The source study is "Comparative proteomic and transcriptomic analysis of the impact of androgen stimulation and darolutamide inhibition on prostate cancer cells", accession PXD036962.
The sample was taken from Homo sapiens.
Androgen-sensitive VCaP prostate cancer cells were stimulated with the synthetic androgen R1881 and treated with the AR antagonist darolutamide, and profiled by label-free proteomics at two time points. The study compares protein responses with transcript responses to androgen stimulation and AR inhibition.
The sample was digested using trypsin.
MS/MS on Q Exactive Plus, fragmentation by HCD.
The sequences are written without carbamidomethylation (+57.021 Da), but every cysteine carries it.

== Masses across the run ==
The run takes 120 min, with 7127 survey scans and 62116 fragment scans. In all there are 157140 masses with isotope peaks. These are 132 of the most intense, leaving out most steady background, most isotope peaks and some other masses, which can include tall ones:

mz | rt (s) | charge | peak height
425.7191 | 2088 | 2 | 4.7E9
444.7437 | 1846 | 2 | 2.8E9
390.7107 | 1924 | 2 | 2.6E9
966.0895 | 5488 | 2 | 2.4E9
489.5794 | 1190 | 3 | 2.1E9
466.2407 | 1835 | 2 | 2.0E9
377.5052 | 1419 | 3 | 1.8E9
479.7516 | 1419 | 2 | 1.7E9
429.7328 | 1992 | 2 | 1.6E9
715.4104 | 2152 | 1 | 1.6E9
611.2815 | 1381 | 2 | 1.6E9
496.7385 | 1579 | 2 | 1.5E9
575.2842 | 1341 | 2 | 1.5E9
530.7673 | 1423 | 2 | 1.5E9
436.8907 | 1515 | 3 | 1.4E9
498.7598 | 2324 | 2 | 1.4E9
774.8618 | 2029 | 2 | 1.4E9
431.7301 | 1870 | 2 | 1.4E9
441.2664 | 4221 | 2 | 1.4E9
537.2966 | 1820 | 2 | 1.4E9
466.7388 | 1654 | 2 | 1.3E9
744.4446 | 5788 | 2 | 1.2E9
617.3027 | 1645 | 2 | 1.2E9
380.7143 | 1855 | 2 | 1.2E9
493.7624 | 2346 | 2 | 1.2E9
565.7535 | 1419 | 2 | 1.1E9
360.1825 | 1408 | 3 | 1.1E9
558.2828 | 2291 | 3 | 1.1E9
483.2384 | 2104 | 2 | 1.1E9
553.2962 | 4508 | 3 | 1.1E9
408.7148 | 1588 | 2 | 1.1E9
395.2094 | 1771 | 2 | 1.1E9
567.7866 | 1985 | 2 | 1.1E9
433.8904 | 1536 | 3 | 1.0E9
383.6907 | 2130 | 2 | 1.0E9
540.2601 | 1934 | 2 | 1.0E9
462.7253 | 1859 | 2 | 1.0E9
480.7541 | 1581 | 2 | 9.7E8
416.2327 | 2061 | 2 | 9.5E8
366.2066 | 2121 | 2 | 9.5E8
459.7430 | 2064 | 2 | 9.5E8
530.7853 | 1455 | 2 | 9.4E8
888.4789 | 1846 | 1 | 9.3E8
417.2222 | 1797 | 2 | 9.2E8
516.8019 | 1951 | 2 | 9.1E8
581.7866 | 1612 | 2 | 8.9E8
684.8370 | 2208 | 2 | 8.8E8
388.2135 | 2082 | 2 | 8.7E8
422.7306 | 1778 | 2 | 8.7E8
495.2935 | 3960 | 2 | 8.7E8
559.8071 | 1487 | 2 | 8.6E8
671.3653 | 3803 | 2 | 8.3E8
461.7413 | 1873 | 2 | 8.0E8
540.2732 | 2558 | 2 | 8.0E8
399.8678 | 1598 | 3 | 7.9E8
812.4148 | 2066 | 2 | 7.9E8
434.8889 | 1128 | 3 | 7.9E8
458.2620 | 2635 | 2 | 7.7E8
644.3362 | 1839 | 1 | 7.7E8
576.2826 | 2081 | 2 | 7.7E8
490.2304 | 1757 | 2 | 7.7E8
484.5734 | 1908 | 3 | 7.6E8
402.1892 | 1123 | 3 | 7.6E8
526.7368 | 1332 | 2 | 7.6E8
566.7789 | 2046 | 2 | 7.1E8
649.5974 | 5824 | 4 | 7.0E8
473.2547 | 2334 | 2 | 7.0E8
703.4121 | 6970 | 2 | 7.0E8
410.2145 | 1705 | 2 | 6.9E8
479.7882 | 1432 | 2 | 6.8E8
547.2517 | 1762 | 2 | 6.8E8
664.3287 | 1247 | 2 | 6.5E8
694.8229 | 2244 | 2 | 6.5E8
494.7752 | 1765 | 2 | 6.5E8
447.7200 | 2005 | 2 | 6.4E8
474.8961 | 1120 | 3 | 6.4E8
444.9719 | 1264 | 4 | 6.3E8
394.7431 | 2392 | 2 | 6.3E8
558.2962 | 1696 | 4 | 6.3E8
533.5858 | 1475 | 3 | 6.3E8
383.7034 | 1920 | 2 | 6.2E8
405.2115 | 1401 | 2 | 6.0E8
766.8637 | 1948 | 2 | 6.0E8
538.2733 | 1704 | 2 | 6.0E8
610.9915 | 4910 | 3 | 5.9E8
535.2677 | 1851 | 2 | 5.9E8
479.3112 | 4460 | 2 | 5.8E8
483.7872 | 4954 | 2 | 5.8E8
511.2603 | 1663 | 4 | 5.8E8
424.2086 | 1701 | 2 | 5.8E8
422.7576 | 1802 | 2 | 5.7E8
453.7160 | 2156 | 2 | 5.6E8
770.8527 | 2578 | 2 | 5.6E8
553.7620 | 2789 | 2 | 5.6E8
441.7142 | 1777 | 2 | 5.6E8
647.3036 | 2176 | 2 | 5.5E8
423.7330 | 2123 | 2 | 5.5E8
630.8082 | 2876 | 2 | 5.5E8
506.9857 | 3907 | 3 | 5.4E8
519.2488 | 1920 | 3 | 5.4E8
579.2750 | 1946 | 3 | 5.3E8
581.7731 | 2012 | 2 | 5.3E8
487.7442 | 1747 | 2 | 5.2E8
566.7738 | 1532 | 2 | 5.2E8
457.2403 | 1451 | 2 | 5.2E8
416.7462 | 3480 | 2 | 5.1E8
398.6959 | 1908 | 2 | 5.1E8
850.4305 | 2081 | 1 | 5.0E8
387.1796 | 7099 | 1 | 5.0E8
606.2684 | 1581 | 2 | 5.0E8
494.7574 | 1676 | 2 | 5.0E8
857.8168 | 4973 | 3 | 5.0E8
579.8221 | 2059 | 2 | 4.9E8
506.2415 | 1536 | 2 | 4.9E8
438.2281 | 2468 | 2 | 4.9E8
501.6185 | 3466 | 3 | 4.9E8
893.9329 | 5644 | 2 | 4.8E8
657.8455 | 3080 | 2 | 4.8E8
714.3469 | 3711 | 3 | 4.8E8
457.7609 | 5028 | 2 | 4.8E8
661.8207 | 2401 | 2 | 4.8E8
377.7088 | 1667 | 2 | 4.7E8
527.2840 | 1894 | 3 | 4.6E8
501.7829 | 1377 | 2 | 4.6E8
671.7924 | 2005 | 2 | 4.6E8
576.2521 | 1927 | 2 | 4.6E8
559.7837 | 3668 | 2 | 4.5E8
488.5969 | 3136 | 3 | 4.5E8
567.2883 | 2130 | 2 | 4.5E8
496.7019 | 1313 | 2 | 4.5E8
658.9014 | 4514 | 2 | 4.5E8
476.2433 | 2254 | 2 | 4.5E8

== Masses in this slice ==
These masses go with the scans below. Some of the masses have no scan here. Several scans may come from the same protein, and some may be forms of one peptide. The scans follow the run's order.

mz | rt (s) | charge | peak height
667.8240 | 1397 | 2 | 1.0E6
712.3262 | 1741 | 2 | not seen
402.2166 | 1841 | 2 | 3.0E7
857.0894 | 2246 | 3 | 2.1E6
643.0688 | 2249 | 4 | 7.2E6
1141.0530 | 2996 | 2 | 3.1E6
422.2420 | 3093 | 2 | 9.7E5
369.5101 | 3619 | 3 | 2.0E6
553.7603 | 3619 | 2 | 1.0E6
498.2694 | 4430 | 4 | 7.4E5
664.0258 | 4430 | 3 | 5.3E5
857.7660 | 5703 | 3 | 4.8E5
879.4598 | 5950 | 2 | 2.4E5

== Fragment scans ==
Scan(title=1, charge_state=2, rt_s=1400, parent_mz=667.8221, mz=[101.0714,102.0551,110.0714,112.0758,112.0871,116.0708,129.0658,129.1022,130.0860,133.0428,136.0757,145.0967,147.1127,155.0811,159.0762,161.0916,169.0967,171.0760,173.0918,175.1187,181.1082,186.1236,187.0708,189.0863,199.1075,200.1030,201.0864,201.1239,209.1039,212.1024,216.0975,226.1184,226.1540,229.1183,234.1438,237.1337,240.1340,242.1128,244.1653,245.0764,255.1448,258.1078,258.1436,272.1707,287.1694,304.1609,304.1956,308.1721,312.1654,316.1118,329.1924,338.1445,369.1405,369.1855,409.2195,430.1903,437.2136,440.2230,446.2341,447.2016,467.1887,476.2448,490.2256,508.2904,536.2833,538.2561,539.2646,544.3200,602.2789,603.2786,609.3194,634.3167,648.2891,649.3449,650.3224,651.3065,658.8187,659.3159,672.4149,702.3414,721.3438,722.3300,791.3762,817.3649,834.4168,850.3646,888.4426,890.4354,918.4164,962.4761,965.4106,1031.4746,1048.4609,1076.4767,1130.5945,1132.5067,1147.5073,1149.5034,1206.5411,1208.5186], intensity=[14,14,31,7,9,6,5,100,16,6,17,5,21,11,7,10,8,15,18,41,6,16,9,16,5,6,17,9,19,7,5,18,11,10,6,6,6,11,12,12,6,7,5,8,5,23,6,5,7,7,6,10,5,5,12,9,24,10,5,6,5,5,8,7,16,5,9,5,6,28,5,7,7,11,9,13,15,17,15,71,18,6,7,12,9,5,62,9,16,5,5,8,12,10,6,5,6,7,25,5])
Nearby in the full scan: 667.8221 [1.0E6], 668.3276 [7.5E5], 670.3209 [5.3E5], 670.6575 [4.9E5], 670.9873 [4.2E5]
Putative peptide: KGTCPSTLGEER
Estimated probability: 99%
Matched peaks:
  175.1187 y1
  304.1609 y2
  490.2256 y4
  888.4426 y8
  1048.4609 y9
  1206.5411 y11
  186.1236 b2
  287.1694 b3
  447.2016 b4
  1031.4746 b10
  169.0967 b2-NH3
  658.8187 parent-H2O^2
  659.3159 parent-NH3^2
  316.1118 internal GEE
  102.0551 imm. E
  112.0871 imm. R-NH3
  133.0428 imm. C(cam)
Further peaks fit a co-eluting peptide: TSAGTTDPEEATR/2 at m/z 668.31, with b2 189.0863, y4 476.2448, y6 702.3414, y7 817.3649, y8 918.4164, y10 1076.4767

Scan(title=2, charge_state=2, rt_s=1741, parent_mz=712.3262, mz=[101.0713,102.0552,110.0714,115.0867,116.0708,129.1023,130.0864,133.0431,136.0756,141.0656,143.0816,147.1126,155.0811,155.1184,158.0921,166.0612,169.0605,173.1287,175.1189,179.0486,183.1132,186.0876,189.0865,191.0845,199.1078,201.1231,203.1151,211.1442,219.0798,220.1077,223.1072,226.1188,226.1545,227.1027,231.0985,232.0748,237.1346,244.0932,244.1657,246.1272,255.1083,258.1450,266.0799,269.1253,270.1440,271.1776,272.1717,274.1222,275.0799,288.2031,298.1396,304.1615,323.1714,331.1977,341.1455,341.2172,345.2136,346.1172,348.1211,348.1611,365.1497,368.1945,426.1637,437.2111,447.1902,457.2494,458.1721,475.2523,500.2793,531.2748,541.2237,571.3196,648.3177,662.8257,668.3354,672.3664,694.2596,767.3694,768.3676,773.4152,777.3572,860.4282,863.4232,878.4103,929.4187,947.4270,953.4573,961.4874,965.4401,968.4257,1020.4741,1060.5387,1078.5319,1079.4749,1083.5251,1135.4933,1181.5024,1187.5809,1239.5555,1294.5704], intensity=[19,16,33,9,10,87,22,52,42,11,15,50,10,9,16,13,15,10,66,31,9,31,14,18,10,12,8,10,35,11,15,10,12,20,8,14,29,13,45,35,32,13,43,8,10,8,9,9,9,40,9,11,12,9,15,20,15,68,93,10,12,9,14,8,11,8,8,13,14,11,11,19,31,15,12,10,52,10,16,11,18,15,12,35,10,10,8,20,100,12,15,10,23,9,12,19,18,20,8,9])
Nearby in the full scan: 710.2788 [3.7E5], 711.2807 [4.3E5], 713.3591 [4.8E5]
Putative peptide: ANCLSTESTDTPK
Estimated probability: 99%
Matched peaks:
  147.1126 y1
  244.1657 y2
  345.2136 y3
  648.3177 y6
  777.3572 y7
  878.4103 y8
  965.4401 y9
  1078.5319 y10
  186.0876 b2
  346.1172 b3
  129.1023 y1-H2O
  130.0864 y1-NH3
  226.1545 y2-H2O
  947.4270 y9-H2O
  169.0605 b2-NH3
  158.0921 a2
  102.0552 imm. E
  133.0431 imm. C(cam)

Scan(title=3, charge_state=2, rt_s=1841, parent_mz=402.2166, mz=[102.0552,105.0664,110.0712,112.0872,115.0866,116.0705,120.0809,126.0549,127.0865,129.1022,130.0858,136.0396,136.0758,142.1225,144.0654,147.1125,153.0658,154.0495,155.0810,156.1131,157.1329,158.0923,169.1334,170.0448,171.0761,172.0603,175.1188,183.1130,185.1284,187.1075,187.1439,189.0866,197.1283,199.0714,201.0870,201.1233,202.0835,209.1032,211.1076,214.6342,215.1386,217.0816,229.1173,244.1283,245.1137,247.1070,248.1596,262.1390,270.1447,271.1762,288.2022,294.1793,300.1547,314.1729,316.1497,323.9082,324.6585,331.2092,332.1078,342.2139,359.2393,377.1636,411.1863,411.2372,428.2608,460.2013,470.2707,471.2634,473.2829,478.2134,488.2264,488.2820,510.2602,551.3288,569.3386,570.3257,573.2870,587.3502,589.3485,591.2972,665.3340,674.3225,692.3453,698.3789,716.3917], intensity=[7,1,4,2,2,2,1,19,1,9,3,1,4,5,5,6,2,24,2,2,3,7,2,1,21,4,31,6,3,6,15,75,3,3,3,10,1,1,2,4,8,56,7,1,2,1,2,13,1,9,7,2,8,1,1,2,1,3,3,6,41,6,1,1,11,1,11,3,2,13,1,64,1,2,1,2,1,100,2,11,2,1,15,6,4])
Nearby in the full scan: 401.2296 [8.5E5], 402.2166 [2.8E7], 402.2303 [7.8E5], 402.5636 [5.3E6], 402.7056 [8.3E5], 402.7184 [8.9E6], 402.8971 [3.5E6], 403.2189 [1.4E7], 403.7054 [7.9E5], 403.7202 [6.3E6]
Putative peptide: SEVEALR
Estimated probability: 99%
Matched peaks:
  175.1188 y1
  288.2022 y2
  359.2393 y3
  488.2820 y4
  587.3502 y5
  294.1793 y5^2
  716.3917 y6
  217.0816 b2
  316.1497 b3
  158.0923 y1-NH3
  271.1762 y2-NH3
  342.2139 y3-NH3
  470.2707 y4-H2O
  569.3386 y5-H2O
  570.3257 y5-NH3
  698.3789 y6-H2O
  199.0714 b2-H2O
  189.0866 a2
  157.1329 internal AL-CO
  185.1284 internal AL
  201.0870 internal EA
  201.1233 internal EV-CO
  211.1076 internal EV-H2O
  229.1173 internal EV
  300.1547 internal VEA
  314.1729 internal EAL
  102.0552 imm. E
  112.0872 imm. R-NH3

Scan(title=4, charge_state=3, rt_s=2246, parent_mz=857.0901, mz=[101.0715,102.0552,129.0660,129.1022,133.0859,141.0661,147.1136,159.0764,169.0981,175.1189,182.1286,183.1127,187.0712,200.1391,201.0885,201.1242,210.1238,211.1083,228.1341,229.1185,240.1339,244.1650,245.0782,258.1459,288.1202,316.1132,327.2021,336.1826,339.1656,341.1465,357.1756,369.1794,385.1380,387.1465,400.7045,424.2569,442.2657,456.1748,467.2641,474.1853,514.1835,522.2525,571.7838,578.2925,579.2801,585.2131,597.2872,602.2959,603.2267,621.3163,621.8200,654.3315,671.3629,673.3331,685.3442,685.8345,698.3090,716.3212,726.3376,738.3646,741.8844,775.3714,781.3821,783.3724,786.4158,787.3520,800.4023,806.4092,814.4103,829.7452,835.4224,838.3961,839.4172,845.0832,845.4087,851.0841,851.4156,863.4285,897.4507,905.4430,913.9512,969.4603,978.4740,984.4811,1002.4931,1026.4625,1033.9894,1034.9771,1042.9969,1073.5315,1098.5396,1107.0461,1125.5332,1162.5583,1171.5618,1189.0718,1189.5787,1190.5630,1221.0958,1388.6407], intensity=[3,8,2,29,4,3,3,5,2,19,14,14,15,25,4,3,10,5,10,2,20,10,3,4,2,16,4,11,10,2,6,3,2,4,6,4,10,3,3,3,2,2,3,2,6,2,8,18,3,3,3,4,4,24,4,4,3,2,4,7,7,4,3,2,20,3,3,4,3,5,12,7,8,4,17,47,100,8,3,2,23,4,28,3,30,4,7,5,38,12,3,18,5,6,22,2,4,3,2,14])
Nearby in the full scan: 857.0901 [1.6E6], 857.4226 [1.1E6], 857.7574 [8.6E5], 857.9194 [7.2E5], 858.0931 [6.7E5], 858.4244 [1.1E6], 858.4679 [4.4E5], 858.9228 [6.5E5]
Putative peptide: QVEKEETNEIQVVNEEPQRDR
Estimated probability: 99%
Matched peaks:
  175.1189 y1
  671.3629 y5
  336.1826 y5^2
  800.4023 y6
  400.7045 y6^2
  522.2525 y8^2
  571.7838 y9^2
  621.3163 y10^2
  685.3442 y11^2
  741.8844 y12^2
  806.4092 y13^2
  863.4285 y14^2
  913.9512 y15^2
  978.4740 y16^2
  1042.9969 y17^2
  1107.0461 y18^2
  738.3646 y18^3
  1171.5618 y19^2
  781.3821 y19^3
  1221.0958 y20^2
  228.1341 b2
  357.1756 b3
  654.3315 y5-NH3
  783.3724 y6-NH3
  1026.4625 y8-NH3
  1125.5332 y9-NH3
  905.4430 y15-NH3^2
  969.4603 y16-H2O^2
  1033.9894 y17-H2O^2
  1098.5396 y18-NH3^2
  1162.5583 y19-H2O^2
  210.1238 b2-H2O
  211.1083 b2-NH3
  339.1656 b3-H2O
  467.2641 b4-H2O
  597.2872 b5-NH3
  726.3376 b6-NH3
  1189.0718 b20-H2O^2
  101.0715 a1
  200.1391 a2
  851.0841 parent-H2O^3
  851.4156 parent-NH3^3
  201.1242 internal VE-CO
  229.1185 internal VE
  240.1339 internal EK-H2O
  258.1459 internal EK
  327.2021 internal QVV
  474.1853 internal EETN
  102.0552 imm. E
  621.8200 y10^2 iso1
  1189.5787 b20-H2O^2 iso1

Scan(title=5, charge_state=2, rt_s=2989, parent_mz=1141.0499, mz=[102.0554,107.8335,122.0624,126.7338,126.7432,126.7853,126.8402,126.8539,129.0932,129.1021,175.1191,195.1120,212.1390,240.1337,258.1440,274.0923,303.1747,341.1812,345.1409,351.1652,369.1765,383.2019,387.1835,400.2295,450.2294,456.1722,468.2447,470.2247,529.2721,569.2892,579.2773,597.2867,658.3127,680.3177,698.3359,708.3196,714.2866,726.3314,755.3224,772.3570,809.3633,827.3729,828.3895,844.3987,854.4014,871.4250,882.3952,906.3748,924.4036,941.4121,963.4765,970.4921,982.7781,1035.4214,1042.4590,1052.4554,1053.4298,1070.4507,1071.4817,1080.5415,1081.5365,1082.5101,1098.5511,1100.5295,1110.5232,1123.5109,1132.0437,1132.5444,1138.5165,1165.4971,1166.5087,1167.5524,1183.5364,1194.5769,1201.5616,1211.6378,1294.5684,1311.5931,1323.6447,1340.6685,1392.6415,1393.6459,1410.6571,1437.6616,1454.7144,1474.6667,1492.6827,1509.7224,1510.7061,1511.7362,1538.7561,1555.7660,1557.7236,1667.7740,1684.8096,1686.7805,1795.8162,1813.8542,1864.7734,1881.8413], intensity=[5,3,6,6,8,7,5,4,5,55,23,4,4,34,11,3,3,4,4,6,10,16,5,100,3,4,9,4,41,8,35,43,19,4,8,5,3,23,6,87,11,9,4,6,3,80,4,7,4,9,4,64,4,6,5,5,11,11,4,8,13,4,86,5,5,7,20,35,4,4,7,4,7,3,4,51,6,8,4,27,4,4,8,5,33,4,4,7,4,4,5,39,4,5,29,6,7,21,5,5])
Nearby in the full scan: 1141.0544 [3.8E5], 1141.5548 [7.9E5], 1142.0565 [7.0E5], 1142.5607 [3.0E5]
Putative peptide: (pyro)-QVEKEETNEIQVVNEEPQR
Estimated probability: 99%
Matched peaks:
  175.1191 y1
  303.1747 y2
  400.2295 y3
  529.2721 y4
  658.3127 y5
  772.3570 y6
  871.4250 y7
  970.4921 y8
  1098.5511 y9
  1211.6378 y10
  1340.6685 y11
  1454.7144 y12
  1555.7660 y13
  1684.8096 y14
  1813.8542 y15
  468.2447 b4
  597.2867 b5
  726.3314 b6
  827.3729 b7
  941.4121 b8
  1070.4507 b9
  1183.5364 b10
  1311.5931 b11
  1410.6571 b12
  1509.7224 b13
  1881.8413 b16
  383.2019 y3-NH3
  755.3224 y6-NH3
  854.4014 y7-NH3
  1080.5415 y9-H2O
  1081.5365 y9-NH3
  1323.6447 y11-NH3
  1538.7561 y13-NH3
  1667.7740 y14-NH3
  1795.8162 y15-H2O
  450.2294 b4-H2O
  579.2773 b5-H2O
  708.3196 b6-H2O
  809.3633 b7-H2O
  924.4036 b8-NH3
  1052.4554 b9-H2O
  1053.4298 b9-NH3
  1166.5087 b10-NH3
  1294.5684 b11-NH3
  1392.6415 b12-H2O
  1393.6459 b12-NH3
  569.2892 a5
  698.3359 a6
  1042.4590 a9
  1132.0437 parent-H2O^2
  1132.5444 parent-NH3^2
  240.1337 internal EK-H2O
  258.1440 internal EK
  345.1409 internal ETN
  369.1765 internal EKE-H2O
  387.1835 internal EKE
  102.0554 imm. E

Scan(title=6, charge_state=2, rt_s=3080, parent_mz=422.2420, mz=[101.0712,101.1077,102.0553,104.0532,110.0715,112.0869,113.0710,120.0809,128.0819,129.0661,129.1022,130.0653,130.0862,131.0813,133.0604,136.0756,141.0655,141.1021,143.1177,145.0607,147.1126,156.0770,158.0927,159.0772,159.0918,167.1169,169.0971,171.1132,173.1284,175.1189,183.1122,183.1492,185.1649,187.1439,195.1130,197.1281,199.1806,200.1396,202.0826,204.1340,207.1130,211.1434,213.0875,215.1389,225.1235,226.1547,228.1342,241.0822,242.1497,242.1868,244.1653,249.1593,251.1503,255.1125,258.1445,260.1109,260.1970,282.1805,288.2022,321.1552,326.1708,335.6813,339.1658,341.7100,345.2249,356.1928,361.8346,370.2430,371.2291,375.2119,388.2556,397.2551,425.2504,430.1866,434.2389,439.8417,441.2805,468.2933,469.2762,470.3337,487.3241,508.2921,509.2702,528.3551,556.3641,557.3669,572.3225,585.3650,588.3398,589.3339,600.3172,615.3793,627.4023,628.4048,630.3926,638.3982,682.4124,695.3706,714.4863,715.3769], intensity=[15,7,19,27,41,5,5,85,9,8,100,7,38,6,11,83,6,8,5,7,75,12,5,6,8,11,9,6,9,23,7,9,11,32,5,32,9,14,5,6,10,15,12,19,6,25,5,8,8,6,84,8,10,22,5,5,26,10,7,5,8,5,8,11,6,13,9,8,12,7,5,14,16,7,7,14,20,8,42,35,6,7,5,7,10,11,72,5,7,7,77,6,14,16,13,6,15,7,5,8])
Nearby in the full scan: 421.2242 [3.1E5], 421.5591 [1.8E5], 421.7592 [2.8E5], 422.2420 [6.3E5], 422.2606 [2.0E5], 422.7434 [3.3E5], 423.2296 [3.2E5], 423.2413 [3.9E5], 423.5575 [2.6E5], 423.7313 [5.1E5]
Putative peptide: KEREGPK
Estimated probability: 70%
Alternative assignments: something unlisted (30%)
Matched peaks:
  147.1126 y1
  244.1653 y2
  715.3769 y6
  258.1445 b2
  129.1022 y1-H2O
  130.0862 y1-NH3
  226.1547 y2-H2O
  101.1077 a1
  102.0553 imm. E
  112.0869 imm. R-NH3

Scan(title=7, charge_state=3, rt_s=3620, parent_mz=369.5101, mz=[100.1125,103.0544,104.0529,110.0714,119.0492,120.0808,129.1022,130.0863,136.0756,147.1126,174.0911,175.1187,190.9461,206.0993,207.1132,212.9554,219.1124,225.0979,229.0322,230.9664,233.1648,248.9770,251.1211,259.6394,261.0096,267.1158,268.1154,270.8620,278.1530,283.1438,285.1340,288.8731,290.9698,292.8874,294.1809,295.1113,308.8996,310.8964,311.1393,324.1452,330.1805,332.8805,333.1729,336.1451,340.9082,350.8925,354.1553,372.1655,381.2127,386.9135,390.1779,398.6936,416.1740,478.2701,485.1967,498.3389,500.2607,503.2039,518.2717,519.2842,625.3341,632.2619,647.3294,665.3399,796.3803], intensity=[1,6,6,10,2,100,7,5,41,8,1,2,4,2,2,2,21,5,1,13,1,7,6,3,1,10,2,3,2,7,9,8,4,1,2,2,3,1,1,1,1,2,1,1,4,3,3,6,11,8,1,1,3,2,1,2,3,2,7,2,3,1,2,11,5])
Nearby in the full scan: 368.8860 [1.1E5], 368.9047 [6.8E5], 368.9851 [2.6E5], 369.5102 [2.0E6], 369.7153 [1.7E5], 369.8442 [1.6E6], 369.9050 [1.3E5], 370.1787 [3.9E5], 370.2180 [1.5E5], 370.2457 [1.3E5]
Putative peptide: FYMFHSFK
Estimated probability: 99%
Matched peaks:
  147.1126 y1
  294.1809 y2
  381.2127 y3
  518.2717 y4
  259.6394 y4^2
  665.3399 y5
  333.1729 y5^2
  796.3803 y6
  398.6936 y6^2
  311.1393 b2
  129.1022 y1-H2O
  130.0863 y1-NH3
  500.2607 y4-H2O
  647.3294 y5-H2O
  390.1779 y6-NH3^2
  283.1438 a2
  225.0979 internal HS
  267.1158 internal YM-CO
  285.1340 internal FH
  295.1113 internal YM
  354.1553 internal FHS-H2O
  372.1655 internal FHS
  416.1740 internal MFH
  503.2039 internal MFHS
  104.0529 imm. M
  110.0714 imm. H
  120.0808 imm. F
  136.0756 imm. Y

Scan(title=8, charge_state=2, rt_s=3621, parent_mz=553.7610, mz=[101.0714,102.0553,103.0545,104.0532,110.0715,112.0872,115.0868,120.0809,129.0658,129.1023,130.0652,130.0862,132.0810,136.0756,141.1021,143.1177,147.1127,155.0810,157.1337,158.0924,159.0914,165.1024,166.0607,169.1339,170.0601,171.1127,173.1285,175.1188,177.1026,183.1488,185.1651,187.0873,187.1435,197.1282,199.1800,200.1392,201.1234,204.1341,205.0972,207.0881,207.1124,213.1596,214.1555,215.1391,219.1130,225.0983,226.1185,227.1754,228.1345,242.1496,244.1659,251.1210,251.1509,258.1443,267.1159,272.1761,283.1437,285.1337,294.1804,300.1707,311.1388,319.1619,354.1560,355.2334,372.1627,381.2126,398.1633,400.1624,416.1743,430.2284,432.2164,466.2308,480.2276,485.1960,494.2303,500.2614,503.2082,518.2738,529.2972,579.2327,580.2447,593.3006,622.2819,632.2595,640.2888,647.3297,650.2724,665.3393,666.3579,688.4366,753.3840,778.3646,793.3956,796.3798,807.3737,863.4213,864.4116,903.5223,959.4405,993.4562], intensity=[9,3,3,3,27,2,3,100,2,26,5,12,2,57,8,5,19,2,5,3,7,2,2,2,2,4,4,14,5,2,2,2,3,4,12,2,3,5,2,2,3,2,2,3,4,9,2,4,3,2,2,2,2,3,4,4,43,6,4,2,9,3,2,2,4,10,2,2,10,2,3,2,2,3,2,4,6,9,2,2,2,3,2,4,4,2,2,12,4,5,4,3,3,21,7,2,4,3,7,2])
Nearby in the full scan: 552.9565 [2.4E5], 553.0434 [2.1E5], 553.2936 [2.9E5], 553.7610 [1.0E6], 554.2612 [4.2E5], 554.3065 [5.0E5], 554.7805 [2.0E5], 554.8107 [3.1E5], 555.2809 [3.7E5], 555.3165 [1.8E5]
The same neutral mass as scan 7, at another charge and at about the same time. Shared peaks include scan 7's b2, y1, y2, y3, y4, y5 and y6.
Putative peptide: FYMFHSFK
Estimated probability: 99%
Matched peaks:
  147.1127 y1
  294.1804 y2
  381.2126 y3
  518.2738 y4
  665.3393 y5
  796.3798 y6
  959.4405 y7
  480.2276 y7^2
  311.1388 b2
  129.1023 y1-H2O
  130.0862 y1-NH3
  500.2614 y4-H2O
  647.3297 y5-H2O
  778.3646 y6-H2O
  398.1633 b6-H2O^2
  283.1437 a2
  207.0881 internal HS-H2O
  225.0983 internal HS
  285.1337 internal FH
  416.1743 internal MFH
  503.2082 internal MFHS
  104.0532 imm. M
  110.0715 imm. H
  120.0809 imm. F
  136.0756 imm. Y

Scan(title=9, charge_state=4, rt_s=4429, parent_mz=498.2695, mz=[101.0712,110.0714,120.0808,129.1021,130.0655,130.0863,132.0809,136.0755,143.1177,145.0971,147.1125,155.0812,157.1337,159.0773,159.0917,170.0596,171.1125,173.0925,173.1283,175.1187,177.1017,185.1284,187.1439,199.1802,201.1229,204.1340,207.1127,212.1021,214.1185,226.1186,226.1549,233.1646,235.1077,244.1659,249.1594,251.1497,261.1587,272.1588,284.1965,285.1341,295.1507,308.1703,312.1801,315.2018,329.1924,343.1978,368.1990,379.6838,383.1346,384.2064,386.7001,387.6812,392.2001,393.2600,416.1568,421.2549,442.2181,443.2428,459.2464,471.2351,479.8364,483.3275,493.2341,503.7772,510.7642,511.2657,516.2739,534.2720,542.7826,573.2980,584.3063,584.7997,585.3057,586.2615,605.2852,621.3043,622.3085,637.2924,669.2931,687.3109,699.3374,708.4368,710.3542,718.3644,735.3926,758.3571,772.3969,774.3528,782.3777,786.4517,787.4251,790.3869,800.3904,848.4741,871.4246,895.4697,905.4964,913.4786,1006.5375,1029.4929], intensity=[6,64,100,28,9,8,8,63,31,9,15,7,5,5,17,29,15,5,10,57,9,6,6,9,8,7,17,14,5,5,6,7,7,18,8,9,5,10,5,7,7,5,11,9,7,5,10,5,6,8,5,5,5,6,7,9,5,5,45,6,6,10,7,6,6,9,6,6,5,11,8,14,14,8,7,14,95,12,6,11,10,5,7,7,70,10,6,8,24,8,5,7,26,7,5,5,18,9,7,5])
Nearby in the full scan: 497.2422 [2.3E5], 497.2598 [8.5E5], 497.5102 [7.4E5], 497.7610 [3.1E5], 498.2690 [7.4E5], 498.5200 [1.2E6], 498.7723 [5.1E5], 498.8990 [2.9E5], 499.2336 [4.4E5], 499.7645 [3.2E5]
Putative peptide: LGLHYDTLATGIIYFHR
Estimated probability: 99%
Matched peaks:
  175.1187 y1
  312.1801 y2
  459.2464 y3
  622.3085 y4
  735.3926 y5
  368.1990 y5^2
  848.4741 y6
  905.4964 y7
  1006.5375 y8
  503.7772 y8^2
  171.1125 b2
  284.1965 b3
  421.2549 b4
  699.3374 b6
  800.3904 b7
  913.4786 b8
  295.1507 y2-NH3
  442.2181 y3-NH3
  605.2852 y4-NH3
  718.3644 y5-NH3
  782.3777 b7-H2O
  895.4697 b8-H2O
  534.2720 b10-H2O^2
  143.1177 a2
  393.2600 a4
  772.3969 a7
  145.0971 internal AT-CO
  155.0812 internal AT-H2O
  157.1337 internal LA-CO
  159.0773 internal TG
  173.0925 internal AT
  185.1284 internal LA
  251.1497 internal LH
  272.1588 internal TGI
  285.1341 internal FH
  308.1703 internal GLH
  343.1978 internal LATG
  416.1568 internal HYD
  471.2351 internal GLHY
  110.0714 imm. H
  120.0808 imm. F
  136.0755 imm. Y

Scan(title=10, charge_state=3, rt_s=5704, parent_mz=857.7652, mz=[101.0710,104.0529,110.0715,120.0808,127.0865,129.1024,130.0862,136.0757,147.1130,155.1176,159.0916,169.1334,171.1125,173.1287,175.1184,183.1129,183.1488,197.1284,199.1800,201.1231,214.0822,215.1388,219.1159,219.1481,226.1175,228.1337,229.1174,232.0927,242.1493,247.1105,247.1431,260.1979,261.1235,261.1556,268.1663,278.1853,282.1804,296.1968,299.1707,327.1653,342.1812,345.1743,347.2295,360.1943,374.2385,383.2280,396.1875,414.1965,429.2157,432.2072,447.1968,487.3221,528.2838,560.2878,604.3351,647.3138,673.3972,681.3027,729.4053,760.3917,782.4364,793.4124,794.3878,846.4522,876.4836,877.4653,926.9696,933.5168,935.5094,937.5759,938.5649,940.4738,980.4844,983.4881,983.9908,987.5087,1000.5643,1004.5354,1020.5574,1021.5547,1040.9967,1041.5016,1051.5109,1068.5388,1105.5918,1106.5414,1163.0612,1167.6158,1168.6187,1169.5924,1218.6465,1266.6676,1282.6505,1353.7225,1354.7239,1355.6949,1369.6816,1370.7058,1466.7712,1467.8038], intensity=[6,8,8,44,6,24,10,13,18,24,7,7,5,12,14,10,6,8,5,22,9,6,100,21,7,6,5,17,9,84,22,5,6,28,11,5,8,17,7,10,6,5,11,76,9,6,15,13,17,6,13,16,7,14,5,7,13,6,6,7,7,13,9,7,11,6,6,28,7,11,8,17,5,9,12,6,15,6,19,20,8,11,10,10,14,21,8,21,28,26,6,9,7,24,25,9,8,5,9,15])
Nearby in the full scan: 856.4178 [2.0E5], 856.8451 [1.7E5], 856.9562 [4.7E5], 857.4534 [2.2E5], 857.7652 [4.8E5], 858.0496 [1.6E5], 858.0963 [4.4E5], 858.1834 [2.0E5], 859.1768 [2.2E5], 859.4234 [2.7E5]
Putative peptide: FFDQYRSGSLSLTQFADM(ox)ISLK with an M+1 precursor
Estimated probability: 90%
Matched peaks:
  147.1130 y1
  260.1979 y2
  347.2295 y3
  793.4124 y7
  940.4738 y8
  1068.5388 y9
  1169.5924 y10
  1282.6505 y11
  1369.6816 y12
  129.1024 y1-H2O
  130.0862 y1-NH3
  876.4836 y8-CH4SO
  1004.5354 y9-CH4SO
  1051.5109 y9-NH3
  1105.5918 y10-CH4SO
  926.9696 y17-NH3^2
  101.0710 imm. Q
  104.0529 imm. M
  120.0808 imm. F
  136.0757 imm. Y

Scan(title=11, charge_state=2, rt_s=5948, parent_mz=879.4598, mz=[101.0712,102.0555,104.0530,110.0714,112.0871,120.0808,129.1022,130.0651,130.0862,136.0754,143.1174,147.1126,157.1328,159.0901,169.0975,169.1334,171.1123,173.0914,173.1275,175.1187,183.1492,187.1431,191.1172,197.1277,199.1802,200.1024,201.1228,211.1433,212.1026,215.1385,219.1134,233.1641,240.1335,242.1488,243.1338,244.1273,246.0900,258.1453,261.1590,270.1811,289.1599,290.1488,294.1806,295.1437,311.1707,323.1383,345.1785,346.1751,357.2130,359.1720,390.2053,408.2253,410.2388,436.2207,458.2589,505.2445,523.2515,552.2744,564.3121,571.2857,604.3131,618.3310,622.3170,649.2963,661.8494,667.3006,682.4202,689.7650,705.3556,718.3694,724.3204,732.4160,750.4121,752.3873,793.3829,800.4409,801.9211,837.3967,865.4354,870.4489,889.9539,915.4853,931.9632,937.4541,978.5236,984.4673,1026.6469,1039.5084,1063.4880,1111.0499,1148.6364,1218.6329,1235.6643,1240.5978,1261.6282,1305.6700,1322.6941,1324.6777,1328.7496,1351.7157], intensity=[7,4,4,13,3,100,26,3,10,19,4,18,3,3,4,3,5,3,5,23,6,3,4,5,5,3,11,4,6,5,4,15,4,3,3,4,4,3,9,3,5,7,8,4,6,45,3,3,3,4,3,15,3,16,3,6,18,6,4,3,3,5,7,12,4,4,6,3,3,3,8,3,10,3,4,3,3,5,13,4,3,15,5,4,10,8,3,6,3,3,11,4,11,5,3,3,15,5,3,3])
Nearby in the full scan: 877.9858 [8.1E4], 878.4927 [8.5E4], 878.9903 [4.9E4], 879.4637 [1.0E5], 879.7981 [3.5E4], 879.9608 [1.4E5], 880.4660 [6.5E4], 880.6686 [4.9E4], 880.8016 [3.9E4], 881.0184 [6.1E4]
Putative peptide: (fo)-FFLSSGLIDKVDNFK
Estimated probability: 90%
Matched peaks:
  147.1126 y1
  294.1806 y2
  408.2253 y3
  622.3170 y5
  750.4121 y6
  865.4354 y7
  978.5236 y8
  1148.6364 y10
  1322.6941 y12
  661.8494 y12^2
  323.1383 b2
  436.2207 b3
  523.2515 b4
  667.3006 b6
  1235.6643 b11
  618.3310 b11^2
  129.1022 y1-H2O
  130.0862 y1-NH3
  604.3131 y5-H2O
  1305.6700 y12-NH3
  505.2445 b4-H2O
  649.2963 b6-H2O
  1218.6329 b11-NH3
  295.1437 a2
  870.4489 parent-H2O^2
  143.1174 internal GL-CO
  171.1123 internal GL
  173.1275 internal LS-CO
  201.1228 internal LS
  233.1641 internal FL-CO
  240.1335 internal SGL-H2O
  244.1273 internal DK
  258.1453 internal SGL
  261.1590 internal FL
  345.1785 internal LSSG
  357.2130 internal IDK
  120.0808 imm. F

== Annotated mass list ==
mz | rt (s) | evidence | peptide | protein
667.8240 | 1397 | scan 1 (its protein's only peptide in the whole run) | KGTCPSTLGEER | PNKD (rests on one peptide)
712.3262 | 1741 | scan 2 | ANCLSTESTDTPK | ZFP64
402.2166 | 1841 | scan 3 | SEVEALR | DSP (or a close relative)
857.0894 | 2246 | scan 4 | QVEKEETNEIQVVNEEPQRDR | GOLM1
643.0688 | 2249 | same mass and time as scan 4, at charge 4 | QVEKEETNEIQVVNEEPQRDR | GOLM1
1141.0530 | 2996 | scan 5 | (pyro)-QVEKEETNEIQVVNEEPQR | GOLM1
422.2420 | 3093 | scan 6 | KEREGPK (uncertain) | SAMD9, if the peptide is right
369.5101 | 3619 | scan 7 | FYMFHSFK | CCNK
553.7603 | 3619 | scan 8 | FYMFHSFK | CCNK
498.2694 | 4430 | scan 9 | LGLHYDTLATGIIYFHR | CCNK
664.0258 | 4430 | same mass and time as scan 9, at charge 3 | LGLHYDTLATGIIYFHR | CCNK
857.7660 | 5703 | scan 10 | FFDQYRSGSLSLTQFADM(ox)ISLK with an M+1 precursor | DSP
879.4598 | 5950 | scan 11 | (fo)-FFLSSGLIDKVDNFK | TMEM43

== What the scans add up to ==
- Scans 3 and 10: 2 peptides of Desmoplakin (DSP, P15924). These scans cover residues 1659-1665 and 2543-2564 of its 2871 residues. 1 of the peptides could also come from a close relative.
- Scans 4 and 5: 2 peptides of Golgi membrane protein 1 (GOLM1, Q8NBJ4). These scans cover residues 249-269 of its 401 residues.
- Scans 7, 8 and 9: 2 peptides of Cyclin-K (CCNK, O75909). These scans cover residues 64-88 of its 580 residues.